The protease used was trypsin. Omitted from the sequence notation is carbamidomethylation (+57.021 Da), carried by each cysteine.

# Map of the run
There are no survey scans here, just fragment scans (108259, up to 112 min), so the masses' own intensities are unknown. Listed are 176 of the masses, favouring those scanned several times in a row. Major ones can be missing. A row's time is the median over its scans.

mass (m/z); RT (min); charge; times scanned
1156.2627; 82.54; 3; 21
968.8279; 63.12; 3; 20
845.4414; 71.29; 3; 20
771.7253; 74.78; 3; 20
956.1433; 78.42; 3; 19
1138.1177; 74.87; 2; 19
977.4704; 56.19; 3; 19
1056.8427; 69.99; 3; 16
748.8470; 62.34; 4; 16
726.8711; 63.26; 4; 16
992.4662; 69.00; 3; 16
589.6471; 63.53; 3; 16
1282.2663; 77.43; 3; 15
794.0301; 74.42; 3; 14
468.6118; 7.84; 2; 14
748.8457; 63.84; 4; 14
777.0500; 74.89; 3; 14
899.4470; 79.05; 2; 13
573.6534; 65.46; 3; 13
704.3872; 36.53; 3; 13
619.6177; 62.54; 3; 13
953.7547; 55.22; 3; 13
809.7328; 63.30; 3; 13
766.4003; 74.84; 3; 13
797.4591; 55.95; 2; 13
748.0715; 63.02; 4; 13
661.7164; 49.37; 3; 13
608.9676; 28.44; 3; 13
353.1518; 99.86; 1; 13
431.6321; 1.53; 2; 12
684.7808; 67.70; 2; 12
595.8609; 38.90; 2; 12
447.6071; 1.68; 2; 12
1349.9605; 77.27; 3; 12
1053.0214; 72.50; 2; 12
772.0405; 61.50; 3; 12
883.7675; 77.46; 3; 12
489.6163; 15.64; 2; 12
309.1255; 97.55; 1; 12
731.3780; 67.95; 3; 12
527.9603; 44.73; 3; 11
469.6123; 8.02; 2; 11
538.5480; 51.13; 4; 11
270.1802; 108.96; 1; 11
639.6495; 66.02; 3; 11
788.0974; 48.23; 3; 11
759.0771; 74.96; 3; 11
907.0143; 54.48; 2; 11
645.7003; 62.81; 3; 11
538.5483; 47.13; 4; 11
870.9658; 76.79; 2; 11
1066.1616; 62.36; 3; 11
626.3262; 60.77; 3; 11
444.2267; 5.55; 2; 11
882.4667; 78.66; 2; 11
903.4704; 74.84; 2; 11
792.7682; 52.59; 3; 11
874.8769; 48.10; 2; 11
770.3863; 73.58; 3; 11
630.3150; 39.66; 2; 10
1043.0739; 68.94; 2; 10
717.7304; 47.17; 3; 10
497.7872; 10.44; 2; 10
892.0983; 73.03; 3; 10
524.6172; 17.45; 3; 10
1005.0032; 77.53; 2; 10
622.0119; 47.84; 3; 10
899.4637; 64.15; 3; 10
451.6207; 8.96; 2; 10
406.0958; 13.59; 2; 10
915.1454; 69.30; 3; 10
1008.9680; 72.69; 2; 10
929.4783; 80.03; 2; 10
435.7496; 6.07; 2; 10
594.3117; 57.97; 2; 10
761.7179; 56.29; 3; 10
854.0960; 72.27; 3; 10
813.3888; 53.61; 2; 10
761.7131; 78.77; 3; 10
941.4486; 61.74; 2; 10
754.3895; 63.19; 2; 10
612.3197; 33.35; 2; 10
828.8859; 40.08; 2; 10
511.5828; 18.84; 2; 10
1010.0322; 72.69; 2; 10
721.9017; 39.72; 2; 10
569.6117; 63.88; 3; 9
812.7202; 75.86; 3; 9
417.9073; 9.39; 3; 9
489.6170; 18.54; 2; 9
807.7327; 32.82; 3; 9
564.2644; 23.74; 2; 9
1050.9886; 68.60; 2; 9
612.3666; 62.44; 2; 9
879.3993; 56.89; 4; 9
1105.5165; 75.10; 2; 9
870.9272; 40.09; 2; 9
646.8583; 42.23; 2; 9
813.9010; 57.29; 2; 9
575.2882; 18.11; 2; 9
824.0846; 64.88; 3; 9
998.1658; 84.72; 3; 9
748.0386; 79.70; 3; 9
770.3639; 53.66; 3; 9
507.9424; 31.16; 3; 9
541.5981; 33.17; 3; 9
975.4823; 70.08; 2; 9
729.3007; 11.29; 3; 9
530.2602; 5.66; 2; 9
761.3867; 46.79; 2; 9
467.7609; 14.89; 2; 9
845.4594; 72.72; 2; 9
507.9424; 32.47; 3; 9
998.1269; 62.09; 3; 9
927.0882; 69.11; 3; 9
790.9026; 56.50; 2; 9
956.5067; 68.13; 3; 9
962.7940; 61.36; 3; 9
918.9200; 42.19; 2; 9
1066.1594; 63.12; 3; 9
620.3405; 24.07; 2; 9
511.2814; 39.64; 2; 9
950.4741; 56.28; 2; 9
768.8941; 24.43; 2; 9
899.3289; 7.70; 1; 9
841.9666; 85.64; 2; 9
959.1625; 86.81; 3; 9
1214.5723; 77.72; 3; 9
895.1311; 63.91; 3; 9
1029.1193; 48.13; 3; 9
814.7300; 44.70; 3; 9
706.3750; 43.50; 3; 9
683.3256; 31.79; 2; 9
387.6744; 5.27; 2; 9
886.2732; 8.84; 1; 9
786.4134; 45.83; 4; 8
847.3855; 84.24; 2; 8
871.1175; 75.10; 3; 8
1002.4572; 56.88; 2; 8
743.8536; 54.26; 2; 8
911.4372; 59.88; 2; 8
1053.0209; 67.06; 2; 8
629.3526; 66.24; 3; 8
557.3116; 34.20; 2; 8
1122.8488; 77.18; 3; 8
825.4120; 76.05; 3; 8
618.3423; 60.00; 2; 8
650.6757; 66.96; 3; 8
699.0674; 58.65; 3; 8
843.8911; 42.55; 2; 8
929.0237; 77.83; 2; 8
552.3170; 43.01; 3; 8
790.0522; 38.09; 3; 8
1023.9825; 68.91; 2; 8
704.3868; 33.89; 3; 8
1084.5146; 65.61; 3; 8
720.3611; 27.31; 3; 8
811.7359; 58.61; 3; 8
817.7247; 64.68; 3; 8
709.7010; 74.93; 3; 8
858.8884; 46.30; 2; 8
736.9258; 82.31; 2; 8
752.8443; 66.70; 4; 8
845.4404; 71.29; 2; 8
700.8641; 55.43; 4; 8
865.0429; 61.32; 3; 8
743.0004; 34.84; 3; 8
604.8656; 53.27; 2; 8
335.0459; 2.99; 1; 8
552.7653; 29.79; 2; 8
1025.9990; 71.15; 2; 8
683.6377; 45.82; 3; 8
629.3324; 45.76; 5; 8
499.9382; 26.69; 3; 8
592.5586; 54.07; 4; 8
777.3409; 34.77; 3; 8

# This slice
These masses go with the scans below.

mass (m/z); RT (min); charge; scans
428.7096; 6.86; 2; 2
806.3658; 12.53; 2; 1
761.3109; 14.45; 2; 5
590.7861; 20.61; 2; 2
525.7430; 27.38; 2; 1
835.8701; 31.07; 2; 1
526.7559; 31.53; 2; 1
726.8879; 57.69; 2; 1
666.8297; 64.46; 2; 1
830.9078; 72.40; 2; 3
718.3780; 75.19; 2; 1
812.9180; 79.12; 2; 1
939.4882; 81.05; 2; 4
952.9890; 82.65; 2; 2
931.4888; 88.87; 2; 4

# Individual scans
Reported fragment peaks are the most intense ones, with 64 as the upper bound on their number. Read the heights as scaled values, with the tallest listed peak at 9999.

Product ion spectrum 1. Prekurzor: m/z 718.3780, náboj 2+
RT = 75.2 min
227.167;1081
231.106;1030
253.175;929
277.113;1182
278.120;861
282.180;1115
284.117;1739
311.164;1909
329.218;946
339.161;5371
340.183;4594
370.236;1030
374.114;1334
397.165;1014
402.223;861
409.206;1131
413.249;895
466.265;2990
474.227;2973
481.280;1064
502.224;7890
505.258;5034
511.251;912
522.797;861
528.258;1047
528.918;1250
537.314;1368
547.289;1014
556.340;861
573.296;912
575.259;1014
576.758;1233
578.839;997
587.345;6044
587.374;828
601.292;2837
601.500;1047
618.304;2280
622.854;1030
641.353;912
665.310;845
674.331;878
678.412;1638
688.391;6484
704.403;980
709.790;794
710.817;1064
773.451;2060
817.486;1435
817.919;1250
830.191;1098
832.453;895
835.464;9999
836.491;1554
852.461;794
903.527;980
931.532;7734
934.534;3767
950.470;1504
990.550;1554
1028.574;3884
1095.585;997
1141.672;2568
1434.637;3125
Match: [Gln->pyro-Glu]-QGGLYVFTPTITR
Reliability: strong
Assignments: 339.161 [b4]; 474.227 [a5]; 502.224 [b5]; 511.251 [internal-YVFT]; 573.296 [a6]; 587.345 [y5]; 601.292 [b6]; 688.391 [y6]; 835.464 [y7]

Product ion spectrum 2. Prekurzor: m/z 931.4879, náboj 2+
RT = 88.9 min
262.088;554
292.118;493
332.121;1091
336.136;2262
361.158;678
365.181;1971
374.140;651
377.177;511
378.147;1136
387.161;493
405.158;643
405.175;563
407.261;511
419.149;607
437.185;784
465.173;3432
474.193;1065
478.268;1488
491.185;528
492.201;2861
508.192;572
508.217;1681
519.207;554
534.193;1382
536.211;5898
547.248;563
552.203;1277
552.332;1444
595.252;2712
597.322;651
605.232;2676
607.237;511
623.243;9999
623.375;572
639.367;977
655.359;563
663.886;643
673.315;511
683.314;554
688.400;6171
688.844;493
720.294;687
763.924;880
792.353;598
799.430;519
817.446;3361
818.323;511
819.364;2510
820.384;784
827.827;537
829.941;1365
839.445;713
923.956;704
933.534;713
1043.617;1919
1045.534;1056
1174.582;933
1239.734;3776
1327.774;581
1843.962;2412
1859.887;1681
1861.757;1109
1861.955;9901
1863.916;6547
Match: GFMEASPVLLEPIISMK
Reliability: very strong
Assignments: 336.136 [b3]; 365.181 [y3]; 437.185 [a4]; 465.173 [b4]; 478.268 [y4]; 508.217 [a5]; 536.211 [b5]; 595.252 [a6]; 605.232 [b6-H2O]; 623.243 [b6]; 663.886 [y12^2]; 688.400 [y6]; 720.294 [b7]; 763.924 [y14^2]; 799.430 [y7-H2O]; 817.446 [y7]; 819.364 [b8]; 1043.617 [y9]; 1045.534 [b10]; 1174.582 [b11]; 1239.734 [y11]

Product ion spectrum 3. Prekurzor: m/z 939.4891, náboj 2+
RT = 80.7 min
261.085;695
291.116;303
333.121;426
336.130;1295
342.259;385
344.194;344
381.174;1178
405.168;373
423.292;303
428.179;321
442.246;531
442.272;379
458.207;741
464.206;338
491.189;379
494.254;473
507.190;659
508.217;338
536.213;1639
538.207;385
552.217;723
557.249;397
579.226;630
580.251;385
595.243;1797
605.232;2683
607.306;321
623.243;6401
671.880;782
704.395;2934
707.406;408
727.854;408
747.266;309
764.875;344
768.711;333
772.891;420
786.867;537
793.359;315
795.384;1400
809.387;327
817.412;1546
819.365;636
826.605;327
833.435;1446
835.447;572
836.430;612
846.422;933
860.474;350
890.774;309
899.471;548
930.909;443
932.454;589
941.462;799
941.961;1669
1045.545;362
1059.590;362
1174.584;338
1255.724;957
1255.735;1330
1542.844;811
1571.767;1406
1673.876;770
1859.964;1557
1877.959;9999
Relative to scan 2, the neutral mass is about 16.00 Da heavier. The peaks in common include that scan's b3, b5, b6, b8, b10 and b11. Shifted by that mass, divided by the ion's charge: scan 2's y3 to 381.174, y6 to 704.395, y7 to 833.435, y11 to 1255.735, y12^2 to 671.880.
Match: GFMEASPVLLEPIISM[Oxidation]K
Reliability: very strong
Assignments: 336.130 [b3]; 381.174 [y3]; 423.292 [internal-PVLL]; 494.254 [y4]; 508.217 [a5]; 536.213 [b5]; 605.232 [b6-H2O]; 623.243 [b6]; 671.880 [y12^2]; 704.395 [y6]; 707.406 [y13^2]; 819.365 [b8]; 833.435 [y7]; 932.454 [b9]; 1045.545 [b10]; 1059.590 [y9]; 1174.584 [b11]; 1255.735 [y11]; 1542.844 [y14]; 1673.876 [y15]; 1877.959 [precursor]

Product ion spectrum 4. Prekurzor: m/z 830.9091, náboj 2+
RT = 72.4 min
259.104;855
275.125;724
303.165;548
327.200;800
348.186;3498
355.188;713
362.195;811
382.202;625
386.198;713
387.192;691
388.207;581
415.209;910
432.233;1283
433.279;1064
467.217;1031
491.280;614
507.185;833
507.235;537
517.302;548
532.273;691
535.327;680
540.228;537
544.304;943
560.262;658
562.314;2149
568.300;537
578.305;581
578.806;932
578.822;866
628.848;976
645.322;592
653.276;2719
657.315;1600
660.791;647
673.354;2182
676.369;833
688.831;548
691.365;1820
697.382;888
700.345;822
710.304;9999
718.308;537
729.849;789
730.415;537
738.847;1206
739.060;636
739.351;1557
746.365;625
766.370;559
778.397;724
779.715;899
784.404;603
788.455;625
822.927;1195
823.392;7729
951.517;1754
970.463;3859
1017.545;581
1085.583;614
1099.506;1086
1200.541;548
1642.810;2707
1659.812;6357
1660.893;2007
Match: IAYLTEFLGGEYER
Reliability: very strong
Assignments: 348.186 [b3]; 467.217 [y3]; 544.304 [b5-H2O]; 562.314 [b5]; 653.276 [y5]; 657.315 [y11^2]; 673.354 [b6-H2O]; 691.365 [b6]; 710.304 [y6]; 729.849 [y12-H2O^2]; 738.847 [y12^2]; 739.351 [y12^2 iso1]; 823.392 [y7]; 951.517 [b8]; 970.463 [y8]; 1099.506 [y9]; 1200.541 [y10]

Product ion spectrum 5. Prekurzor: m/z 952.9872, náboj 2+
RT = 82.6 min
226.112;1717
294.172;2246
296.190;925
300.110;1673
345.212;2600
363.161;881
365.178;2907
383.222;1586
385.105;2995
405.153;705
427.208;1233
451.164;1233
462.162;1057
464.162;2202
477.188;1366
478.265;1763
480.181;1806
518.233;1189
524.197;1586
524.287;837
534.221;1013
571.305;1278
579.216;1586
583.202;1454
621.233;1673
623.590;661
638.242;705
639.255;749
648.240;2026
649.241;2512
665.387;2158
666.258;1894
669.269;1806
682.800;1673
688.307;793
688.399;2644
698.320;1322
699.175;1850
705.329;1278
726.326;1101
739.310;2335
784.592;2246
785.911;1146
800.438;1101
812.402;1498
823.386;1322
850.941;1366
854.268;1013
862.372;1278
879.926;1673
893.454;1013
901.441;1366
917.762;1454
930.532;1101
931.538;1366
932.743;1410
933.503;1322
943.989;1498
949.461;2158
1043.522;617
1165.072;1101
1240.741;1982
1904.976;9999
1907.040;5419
Match: [Carbamyl]-GFMEASPVLLEPIISMK
Reliability: weak
Assignments: 365.178 [y3]; 478.265 [y4]; 579.216 [b5]; 648.240 [b6-H2O]; 666.258 [b6]; 688.399 [y6]; 862.372 [b8]; 930.532 [y8]; 943.989 [precursor-H2O^2]; 1904.976 [precursor]

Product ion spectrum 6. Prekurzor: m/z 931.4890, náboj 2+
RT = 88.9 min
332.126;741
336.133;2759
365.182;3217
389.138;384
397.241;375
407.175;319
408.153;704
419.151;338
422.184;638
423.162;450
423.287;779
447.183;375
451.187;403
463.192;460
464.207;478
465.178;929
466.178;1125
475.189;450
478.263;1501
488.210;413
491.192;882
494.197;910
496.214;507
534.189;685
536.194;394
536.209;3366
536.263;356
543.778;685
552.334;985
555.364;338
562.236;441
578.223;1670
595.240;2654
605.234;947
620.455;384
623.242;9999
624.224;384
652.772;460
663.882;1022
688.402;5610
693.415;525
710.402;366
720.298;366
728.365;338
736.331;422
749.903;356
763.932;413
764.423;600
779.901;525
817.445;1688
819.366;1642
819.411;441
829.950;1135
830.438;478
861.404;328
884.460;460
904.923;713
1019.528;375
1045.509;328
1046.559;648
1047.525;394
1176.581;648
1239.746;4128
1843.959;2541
The same precursor as scan 2 and at about the same time. The peaks in common include scan 2's b8, y3, y4, y6, y7, y11, y12^2 and y14^2.
Match: GFMEASPVLLEPIISMK
Reliability: very strong
Assignments: 332.126 [internal-MEA]; 336.133 [b3]; 365.182 [y3]; 397.241 [internal-SPVL]; 408.153 [internal-FME]; 465.178 [b4]; 478.263 [y4]; 536.209 [b5]; 552.334 [internal-PVLLE]; 605.234 [b6-H2O]; 623.242 [b6]; 663.882 [y12^2]; 688.402 [y6]; 720.298 [b7]; 763.932 [y14^2]; 817.445 [y7]; 819.366 [b8]; 1239.746 [y11]

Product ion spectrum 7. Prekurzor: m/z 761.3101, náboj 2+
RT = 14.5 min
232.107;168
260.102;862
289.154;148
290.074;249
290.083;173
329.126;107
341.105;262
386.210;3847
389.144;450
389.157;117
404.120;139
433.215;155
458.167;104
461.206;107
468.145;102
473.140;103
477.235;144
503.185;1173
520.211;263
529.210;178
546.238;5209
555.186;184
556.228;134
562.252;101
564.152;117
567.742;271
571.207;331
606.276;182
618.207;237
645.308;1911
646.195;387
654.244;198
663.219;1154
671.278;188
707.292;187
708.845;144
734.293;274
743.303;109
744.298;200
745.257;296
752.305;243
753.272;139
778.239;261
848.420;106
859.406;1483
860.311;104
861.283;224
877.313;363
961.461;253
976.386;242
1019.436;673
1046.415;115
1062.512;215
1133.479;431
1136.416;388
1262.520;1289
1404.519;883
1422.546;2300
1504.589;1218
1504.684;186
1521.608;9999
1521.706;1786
Match: VCENCVDVCPNR
Reliability: very strong
Assignments: 232.107 [a2]; 260.102 [b2]; 386.210 [y3]; 389.144 [b3]; 404.120 [internal-CEN]; 503.185 [b4]; 529.210 [y4-NH3]; 546.238 [y4]; 564.152 [internal-CENC]; 645.308 [y5]; 646.195 [b5-NH3]; 663.219 [b5]; 743.303 [y6-NH3]; 745.257 [b6-NH3]; 752.305 [precursor-H2O^2]; 859.406 [y7]; 877.313 [b7]; 976.386 [b8]; 1019.436 [y8]; 1133.479 [y9]; 1136.416 [b9]; 1262.520 [y10]; 1404.519 [y11-H2O]; 1422.546 [y11]; 1521.608 [precursor]

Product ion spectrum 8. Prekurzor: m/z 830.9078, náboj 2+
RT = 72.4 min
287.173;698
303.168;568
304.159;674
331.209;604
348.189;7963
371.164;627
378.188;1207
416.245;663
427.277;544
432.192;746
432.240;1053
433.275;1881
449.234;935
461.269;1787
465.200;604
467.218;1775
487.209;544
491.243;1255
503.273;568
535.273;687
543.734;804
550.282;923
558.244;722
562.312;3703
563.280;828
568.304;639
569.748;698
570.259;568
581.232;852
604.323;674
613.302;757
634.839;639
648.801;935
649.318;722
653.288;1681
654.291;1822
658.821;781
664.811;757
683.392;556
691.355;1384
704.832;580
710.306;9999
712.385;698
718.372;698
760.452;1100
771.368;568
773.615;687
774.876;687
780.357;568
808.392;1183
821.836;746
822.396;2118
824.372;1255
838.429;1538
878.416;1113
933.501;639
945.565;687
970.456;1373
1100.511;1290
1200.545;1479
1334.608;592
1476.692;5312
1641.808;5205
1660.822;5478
The same precursor as scan 4 and at about the same time. Recurring here: that scan's b3, b6, y3, y5, y6, y8 and y10.
Match: IAYLTEFLGGEYER
Reliability: very strong
Assignments: 304.159 [y2]; 348.189 [b3]; 433.275 [a4]; 449.234 [internal-AYLT]; 461.269 [b4]; 467.218 [y3]; 491.243 [internal-LTEF]; 648.801 [y11-NH3^2]; 653.288 [y5]; 691.355 [b6]; 710.306 [y6]; 822.396 [precursor-NH3^2]; 838.429 [b7]; 933.501 [b8-H2O]; 970.456 [y8]; 1200.545 [y10]; 1476.692 [y12]

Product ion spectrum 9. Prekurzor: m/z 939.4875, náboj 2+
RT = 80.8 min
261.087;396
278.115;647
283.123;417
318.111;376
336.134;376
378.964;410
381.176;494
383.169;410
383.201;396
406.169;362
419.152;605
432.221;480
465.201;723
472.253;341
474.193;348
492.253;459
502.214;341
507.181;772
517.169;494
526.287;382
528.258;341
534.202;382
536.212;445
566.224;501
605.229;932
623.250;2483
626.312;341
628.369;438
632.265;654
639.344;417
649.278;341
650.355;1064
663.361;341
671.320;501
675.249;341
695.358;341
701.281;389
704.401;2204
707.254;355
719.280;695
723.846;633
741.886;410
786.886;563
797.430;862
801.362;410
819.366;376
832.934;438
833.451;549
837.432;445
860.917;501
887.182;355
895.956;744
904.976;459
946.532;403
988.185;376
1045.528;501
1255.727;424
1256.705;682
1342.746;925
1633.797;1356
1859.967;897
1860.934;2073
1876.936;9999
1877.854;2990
Same precursor as scan 3 and at about the same time. Recurring here: that scan's b5, b6, b8, b10, y3, y6, y7 and y11.
Match: GFMEASPVLLEPIISM[Oxidation]K
Reliability: very strong
Assignments: 336.134 [b3]; 381.176 [y3]; 536.212 [b5]; 605.229 [b6-H2O]; 623.250 [b6]; 628.369 [y11^2]; 663.361 [y12-NH3^2]; 704.401 [y6]; 801.362 [b8-H2O]; 819.366 [b8]; 833.451 [y7]; 837.432 [y15^2]; 946.532 [y8]; 1045.528 [b10]; 1255.727 [y11]; 1342.746 [y12]

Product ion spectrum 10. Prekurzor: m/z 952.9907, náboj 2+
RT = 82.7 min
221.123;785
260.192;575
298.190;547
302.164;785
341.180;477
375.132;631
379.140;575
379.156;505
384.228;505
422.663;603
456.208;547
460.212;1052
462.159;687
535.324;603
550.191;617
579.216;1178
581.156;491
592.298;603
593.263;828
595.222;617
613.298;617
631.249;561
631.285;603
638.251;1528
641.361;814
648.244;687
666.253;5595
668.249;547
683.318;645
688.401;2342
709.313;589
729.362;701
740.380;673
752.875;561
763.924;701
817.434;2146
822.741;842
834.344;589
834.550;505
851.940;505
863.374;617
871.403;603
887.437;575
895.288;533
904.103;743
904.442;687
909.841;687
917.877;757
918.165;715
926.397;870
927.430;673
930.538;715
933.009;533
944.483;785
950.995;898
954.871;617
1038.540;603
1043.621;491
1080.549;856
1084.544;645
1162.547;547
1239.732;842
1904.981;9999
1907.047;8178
Match: [Carbamyl]-GFMEASPVLLEPIISMK
Reliability: weak
Assignments: 379.140 [b3]; 579.216 [b5]; 648.244 [b6-H2O]; 666.253 [b6]; 688.401 [y6]; 763.924 [y14^2]; 817.434 [y7]; 930.538 [y8]; 944.483 [precursor-NH3^2]; 1043.621 [y9]; 1239.732 [y11]; 1904.981 [precursor]

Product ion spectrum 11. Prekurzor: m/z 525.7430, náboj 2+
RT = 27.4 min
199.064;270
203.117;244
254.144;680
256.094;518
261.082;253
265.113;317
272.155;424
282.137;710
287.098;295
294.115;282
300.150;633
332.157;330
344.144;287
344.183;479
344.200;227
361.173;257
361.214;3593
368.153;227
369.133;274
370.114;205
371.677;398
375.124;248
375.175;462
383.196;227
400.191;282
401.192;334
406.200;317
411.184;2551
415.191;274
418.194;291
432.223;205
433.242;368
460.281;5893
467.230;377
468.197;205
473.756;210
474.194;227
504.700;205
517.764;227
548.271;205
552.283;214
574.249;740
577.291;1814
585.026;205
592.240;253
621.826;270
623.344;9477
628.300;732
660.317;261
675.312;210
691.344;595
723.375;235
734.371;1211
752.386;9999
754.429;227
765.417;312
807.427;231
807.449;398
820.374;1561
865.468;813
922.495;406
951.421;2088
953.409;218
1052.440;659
Match: VMENPFEGK
Reliability: strong
Assignments: 203.117 [a2]; 332.157 [a3]; 474.194 [b4]; 577.291 [y5]; 691.344 [y6]; 820.374 [y7]; 951.421 [y8]
Apparently also in the isolation window: EGIEYVSVR, charge 2, m/z 526.27; its peaks: 300.150 [b3]; 361.214 [y3]; 460.281 [y4]; 623.344 [y5]; 752.386 [y6]; 865.468 [y7]; 922.495 [y8]

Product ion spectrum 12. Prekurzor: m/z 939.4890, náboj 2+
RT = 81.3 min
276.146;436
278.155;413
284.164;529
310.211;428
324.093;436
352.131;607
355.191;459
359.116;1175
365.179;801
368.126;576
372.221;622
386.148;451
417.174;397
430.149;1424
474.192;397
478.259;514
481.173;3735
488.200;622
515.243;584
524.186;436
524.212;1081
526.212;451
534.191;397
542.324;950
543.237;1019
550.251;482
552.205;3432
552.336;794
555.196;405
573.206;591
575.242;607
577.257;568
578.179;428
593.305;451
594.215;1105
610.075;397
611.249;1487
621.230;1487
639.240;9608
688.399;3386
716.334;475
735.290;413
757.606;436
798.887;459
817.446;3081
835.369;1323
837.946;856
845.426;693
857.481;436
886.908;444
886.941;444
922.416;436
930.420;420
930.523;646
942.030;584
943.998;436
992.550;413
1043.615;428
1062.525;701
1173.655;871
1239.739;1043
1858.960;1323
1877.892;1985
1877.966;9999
Against scan 6, the neutral mass is about 16.00 Da heavier. The peaks in common include that scan's y3, y6, y7 and y11. Moved by the same mass: that scan's b3 to 352.131, b4 to 481.173, b5 to 552.205, b6 to 639.240, b8 to 835.369.
Match: GFM[Oxidation]EASPVLLEPIISMK
Reliability: very strong
Assignments: 278.155 [y2]; 310.211 [internal-PVL]; 352.131 [b3]; 365.179 [y3]; 417.174 [b4-CH4SO]; 481.173 [b4]; 524.212 [a5]; 534.191 [b5-H2O]; 552.205 [b5]; 552.336 [internal-PVLLE]; 575.242 [b6-CH4SO]; 611.249 [a6]; 621.230 [b6-H2O]; 639.240 [b6]; 688.399 [y6]; 817.446 [y7]; 835.369 [b8]; 930.420 [b9-H2O]; 930.523 [y8]; 1043.615 [y9]; 1239.739 [y11]; 1877.966 [precursor]

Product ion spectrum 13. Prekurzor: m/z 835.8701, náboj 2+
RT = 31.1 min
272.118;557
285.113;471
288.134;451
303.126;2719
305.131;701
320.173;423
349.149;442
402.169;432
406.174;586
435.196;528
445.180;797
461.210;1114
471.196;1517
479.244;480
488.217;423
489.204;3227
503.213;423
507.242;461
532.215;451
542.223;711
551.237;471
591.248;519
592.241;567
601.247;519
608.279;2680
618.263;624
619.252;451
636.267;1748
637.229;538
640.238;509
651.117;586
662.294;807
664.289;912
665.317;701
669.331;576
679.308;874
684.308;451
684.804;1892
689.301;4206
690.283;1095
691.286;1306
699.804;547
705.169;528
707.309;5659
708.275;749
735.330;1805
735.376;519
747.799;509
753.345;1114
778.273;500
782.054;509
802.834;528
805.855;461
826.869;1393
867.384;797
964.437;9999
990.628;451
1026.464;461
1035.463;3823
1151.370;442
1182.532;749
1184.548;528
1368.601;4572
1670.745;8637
Match: SNTWFAPDSGTTSGSR
Reliability: strong
Assignments: 285.113 [b3-H2O]; 288.134 [internal-TW]; 303.126 [b3]; 461.210 [a4]; 471.196 [b4-H2O]; 489.204 [b4]; 507.242 [y5]; 608.279 [a5]; 618.263 [b5-H2O]; 619.252 [b5-NH3]; 636.267 [b5]; 665.317 [y7]; 684.804 [y13^2]; 689.301 [b6-H2O]; 690.283 [b6-NH3]; 707.309 [b6]; 735.330 [y14^2]; 826.869 [precursor-H2O^2]; 867.384 [y9]; 964.437 [y10]; 1035.463 [y11]; 1182.532 [y12]; 1368.601 [y13]

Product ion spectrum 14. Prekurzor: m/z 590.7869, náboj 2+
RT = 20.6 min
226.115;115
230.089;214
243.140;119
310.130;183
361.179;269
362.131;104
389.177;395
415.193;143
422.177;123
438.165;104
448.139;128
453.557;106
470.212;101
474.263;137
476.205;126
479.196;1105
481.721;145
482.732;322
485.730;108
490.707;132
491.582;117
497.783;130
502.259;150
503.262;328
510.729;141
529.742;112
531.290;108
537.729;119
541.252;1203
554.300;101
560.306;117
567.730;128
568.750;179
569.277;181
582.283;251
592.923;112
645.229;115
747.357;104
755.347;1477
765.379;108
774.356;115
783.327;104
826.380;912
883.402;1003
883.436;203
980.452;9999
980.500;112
Match: VTPGAYLGSCR
Reliability: very strong
Assignments: 226.115 [internal-PGA]; 389.177 [internal-PGAY]; 422.177 [y3]; 479.196 [y4]; 481.721 [y9-H2O^2]; 502.259 [internal-PGAYL]; 541.252 [y10^2]; 755.347 [y6]; 826.380 [y7]; 883.402 [y8]; 980.452 [y9]

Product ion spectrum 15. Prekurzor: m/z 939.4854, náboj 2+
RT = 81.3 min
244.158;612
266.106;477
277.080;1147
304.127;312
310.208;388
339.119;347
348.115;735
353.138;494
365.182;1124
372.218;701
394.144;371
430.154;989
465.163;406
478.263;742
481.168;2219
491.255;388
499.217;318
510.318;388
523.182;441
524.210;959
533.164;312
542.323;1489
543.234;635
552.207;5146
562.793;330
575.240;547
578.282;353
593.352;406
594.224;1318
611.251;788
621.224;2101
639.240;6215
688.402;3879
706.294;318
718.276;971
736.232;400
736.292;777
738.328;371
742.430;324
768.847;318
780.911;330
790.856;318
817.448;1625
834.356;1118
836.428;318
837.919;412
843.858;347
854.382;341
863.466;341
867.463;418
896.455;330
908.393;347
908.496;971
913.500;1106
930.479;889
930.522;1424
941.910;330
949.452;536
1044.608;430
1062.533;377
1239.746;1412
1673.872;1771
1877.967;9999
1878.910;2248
The same precursor as scan 12 and at about the same time. Shared peaks include scan 12's b4, b5, b6, y3, y6, y7, y8 and y11.
Match: GFM[Oxidation]EASPVLLEPIISMK
Reliability: very strong
Assignments: 310.208 [internal-PVL]; 365.182 [y3]; 478.263 [y4]; 481.168 [b4]; 524.210 [a5]; 552.207 [b5]; 575.240 [b6-CH4SO]; 621.224 [b6-H2O]; 639.240 [b6]; 688.402 [y6]; 718.276 [b7-H2O]; 736.292 [b7]; 817.448 [y7]; 913.500 [y8-NH3]; 930.479 [precursor-H2O^2]; 930.522 [y8]; 1239.746 [y11]; 1673.872 [y15]; 1877.967 [precursor]

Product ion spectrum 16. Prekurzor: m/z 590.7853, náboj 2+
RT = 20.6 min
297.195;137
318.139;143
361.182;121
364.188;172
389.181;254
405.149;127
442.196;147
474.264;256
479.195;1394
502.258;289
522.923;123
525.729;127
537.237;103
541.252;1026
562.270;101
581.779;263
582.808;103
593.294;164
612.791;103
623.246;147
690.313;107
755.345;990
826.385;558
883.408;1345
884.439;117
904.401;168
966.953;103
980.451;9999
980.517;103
Same precursor as scan 14 and at about the same time. The peaks in common include that scan's y4, y6, y7, y8, y9 and y10^2.
Match: VTPGAYLGSCR
Reliability: very strong
Assignments: 389.181 [internal-PGAY]; 405.149 [y3-NH3]; 442.196 [y8^2]; 479.195 [y4]; 502.258 [internal-PGAYL]; 541.252 [y10^2]; 581.779 [precursor-H2O^2]; 755.345 [y6]; 826.385 [y7]; 883.408 [y8]; 980.451 [y9]

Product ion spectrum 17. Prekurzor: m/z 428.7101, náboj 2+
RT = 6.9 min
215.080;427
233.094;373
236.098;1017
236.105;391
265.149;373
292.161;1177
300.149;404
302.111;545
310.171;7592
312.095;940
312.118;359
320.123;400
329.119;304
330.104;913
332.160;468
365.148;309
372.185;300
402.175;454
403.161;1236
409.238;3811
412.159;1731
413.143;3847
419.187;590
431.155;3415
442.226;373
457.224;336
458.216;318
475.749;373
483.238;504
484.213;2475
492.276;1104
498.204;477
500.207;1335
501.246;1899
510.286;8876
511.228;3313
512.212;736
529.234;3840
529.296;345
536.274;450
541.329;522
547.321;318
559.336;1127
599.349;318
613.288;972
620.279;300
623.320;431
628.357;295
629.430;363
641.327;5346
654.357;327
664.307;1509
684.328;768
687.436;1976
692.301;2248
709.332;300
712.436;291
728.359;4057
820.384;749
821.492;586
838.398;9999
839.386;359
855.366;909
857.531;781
Match: QSMTVYK
Reliability: very strong
Assignments: 215.080 [internal-MT-H2O]; 233.094 [internal-MT]; 292.161 [y2-H2O]; 302.111 [internal-SMT-H2O]; 310.171 [y2]; 320.123 [internal-SMT]; 329.119 [b3-H2O]; 330.104 [b3-NH3]; 332.160 [internal-MTV]; 409.238 [y3]; 431.155 [b4-NH3]; 492.276 [y4-H2O]; 510.286 [y4]; 529.234 [b5-H2O]; 623.320 [y5-H2O]; 641.327 [y5]; 692.301 [b6-H2O]; 728.359 [y6]

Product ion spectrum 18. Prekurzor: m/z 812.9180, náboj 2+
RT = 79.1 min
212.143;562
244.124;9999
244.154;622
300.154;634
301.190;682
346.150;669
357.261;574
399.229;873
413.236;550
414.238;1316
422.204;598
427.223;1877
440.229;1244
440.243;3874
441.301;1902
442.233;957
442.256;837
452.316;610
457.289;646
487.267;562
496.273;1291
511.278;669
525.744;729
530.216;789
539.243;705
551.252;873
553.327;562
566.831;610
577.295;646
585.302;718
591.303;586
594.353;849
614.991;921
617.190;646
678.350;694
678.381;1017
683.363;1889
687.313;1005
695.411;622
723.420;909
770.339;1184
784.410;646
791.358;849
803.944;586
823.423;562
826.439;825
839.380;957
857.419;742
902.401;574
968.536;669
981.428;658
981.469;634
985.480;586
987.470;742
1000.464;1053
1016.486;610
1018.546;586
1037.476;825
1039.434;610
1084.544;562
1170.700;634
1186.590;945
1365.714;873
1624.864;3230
Match: GANLAEMTNLGLPVPQ
Reliability: strong
Assignments: 244.124 [y2]; 399.229 [a5]; 427.223 [b5]; 440.243 [y4]; 539.243 [b6-NH3]; 553.327 [y5]; 687.313 [b7]; 723.420 [y7]; 770.339 [b8-H2O]; 902.401 [b9]

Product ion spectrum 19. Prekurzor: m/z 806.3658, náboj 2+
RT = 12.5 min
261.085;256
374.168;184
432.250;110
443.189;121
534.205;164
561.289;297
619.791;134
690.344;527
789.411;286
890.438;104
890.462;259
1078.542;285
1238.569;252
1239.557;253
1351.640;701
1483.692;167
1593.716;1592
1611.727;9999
Match: EMICSTTVEEREK
Reliability: very strong
Assignments: 374.168 [b3]; 432.250 [y3]; 534.205 [b4]; 561.289 [y4]; 619.791 [y10^2]; 690.344 [y5]; 789.411 [y6]; 890.462 [y7]; 1078.542 [y9]; 1238.569 [y10]; 1351.640 [y11]; 1611.727 [precursor]

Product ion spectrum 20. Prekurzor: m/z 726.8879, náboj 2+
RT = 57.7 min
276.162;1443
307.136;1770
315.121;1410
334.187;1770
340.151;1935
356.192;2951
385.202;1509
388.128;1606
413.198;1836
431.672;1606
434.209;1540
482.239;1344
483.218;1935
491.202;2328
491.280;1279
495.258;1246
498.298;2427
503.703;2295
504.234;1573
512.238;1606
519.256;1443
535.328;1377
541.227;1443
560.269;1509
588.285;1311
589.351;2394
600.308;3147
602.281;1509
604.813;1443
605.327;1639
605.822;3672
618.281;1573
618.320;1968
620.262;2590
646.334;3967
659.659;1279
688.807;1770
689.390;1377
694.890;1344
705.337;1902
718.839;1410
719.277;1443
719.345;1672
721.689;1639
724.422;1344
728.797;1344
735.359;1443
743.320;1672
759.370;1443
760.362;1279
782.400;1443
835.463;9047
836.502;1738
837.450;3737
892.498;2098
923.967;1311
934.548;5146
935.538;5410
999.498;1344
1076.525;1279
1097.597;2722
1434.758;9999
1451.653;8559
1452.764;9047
Compared with scan 1, this peptide measures about 17.02 Da heavier. Shared peaks include scan 1's y7. Shifted by that mass: scan 1's b5 to 519.256, b6 to 618.320.
Match: QGGLYVFTPTITR
Reliability: strong
Assignments: 276.162 [y2]; 356.192 [b4]; 519.256 [b5]; 600.308 [b6-H2O]; 618.320 [b6]; 835.463 [y7]; 934.548 [y8]; 1097.597 [y9]

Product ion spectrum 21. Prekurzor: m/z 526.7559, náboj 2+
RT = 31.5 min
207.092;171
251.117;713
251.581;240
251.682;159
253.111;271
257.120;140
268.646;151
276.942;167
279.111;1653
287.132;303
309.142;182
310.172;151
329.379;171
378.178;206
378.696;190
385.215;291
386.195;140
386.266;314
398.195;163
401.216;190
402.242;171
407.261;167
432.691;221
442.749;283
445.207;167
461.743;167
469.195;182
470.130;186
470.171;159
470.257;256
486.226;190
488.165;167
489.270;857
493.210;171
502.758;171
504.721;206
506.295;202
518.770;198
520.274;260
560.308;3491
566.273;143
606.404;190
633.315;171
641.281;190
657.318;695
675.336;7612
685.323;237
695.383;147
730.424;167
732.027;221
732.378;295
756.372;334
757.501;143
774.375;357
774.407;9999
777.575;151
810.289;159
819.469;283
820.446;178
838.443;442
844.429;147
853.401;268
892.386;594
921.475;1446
Match: MFVDASNIR
Reliability: very strong
Assignments: 251.117 [a2]; 279.111 [b2]; 378.178 [b3]; 378.696 [y7-H2O^2]; 385.215 [y3-NH3]; 402.242 [y3]; 489.270 [y4]; 493.210 [b4]; 560.308 [y5]; 657.318 [y6-H2O]; 675.336 [y6]; 774.407 [y7]; 921.475 [y8]

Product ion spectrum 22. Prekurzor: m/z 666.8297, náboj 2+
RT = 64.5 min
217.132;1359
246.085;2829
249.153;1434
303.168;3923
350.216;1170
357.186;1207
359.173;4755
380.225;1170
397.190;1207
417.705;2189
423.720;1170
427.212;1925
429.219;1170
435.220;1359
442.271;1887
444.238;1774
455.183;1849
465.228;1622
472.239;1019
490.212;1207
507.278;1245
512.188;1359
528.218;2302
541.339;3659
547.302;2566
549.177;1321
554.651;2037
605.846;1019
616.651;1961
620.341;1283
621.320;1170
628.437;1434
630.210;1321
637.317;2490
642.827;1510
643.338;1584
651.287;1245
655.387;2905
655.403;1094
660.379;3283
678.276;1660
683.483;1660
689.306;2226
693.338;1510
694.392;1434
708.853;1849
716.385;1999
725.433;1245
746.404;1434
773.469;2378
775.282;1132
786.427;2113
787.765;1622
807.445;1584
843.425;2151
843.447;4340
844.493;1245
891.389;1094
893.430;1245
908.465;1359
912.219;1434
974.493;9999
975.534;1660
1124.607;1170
Match: MNLMGMNVGPLR
Reliability: very strong
Assignments: 359.173 [b3]; 442.271 [y4]; 490.212 [b4]; 541.339 [y5]; 655.387 [y6]; 678.276 [b6]; 775.282 [b7-NH3]; 786.427 [y7]; 843.447 [y8]; 891.389 [b8]; 974.493 [y9]

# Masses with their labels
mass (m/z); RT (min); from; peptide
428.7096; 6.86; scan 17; QSMTVYK
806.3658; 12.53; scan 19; EMICSTTVEEREK
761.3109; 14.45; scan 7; VCENCVDVCPNR
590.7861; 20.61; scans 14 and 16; VTPGAYLGSCR
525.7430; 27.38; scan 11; VMENPFEGK
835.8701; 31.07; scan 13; SNTWFAPDSGTTSGSR
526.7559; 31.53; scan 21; MFVDASNIR
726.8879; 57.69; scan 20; QGGLYVFTPTITR
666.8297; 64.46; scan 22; MNLMGMNVGPLR
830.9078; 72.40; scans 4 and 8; IAYLTEFLGGEYER
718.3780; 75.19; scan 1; [Gln->pyro-Glu]-QGGLYVFTPTITR
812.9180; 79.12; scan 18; GANLAEMTNLGLPVPQ
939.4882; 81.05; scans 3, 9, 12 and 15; GFMEASPVLLEPIISM[Oxidation]K
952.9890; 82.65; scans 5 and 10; [Carbamyl]-GFMEASPVLLEPIISMK (only a guess)
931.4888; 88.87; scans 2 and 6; GFMEASPVLLEPIISMK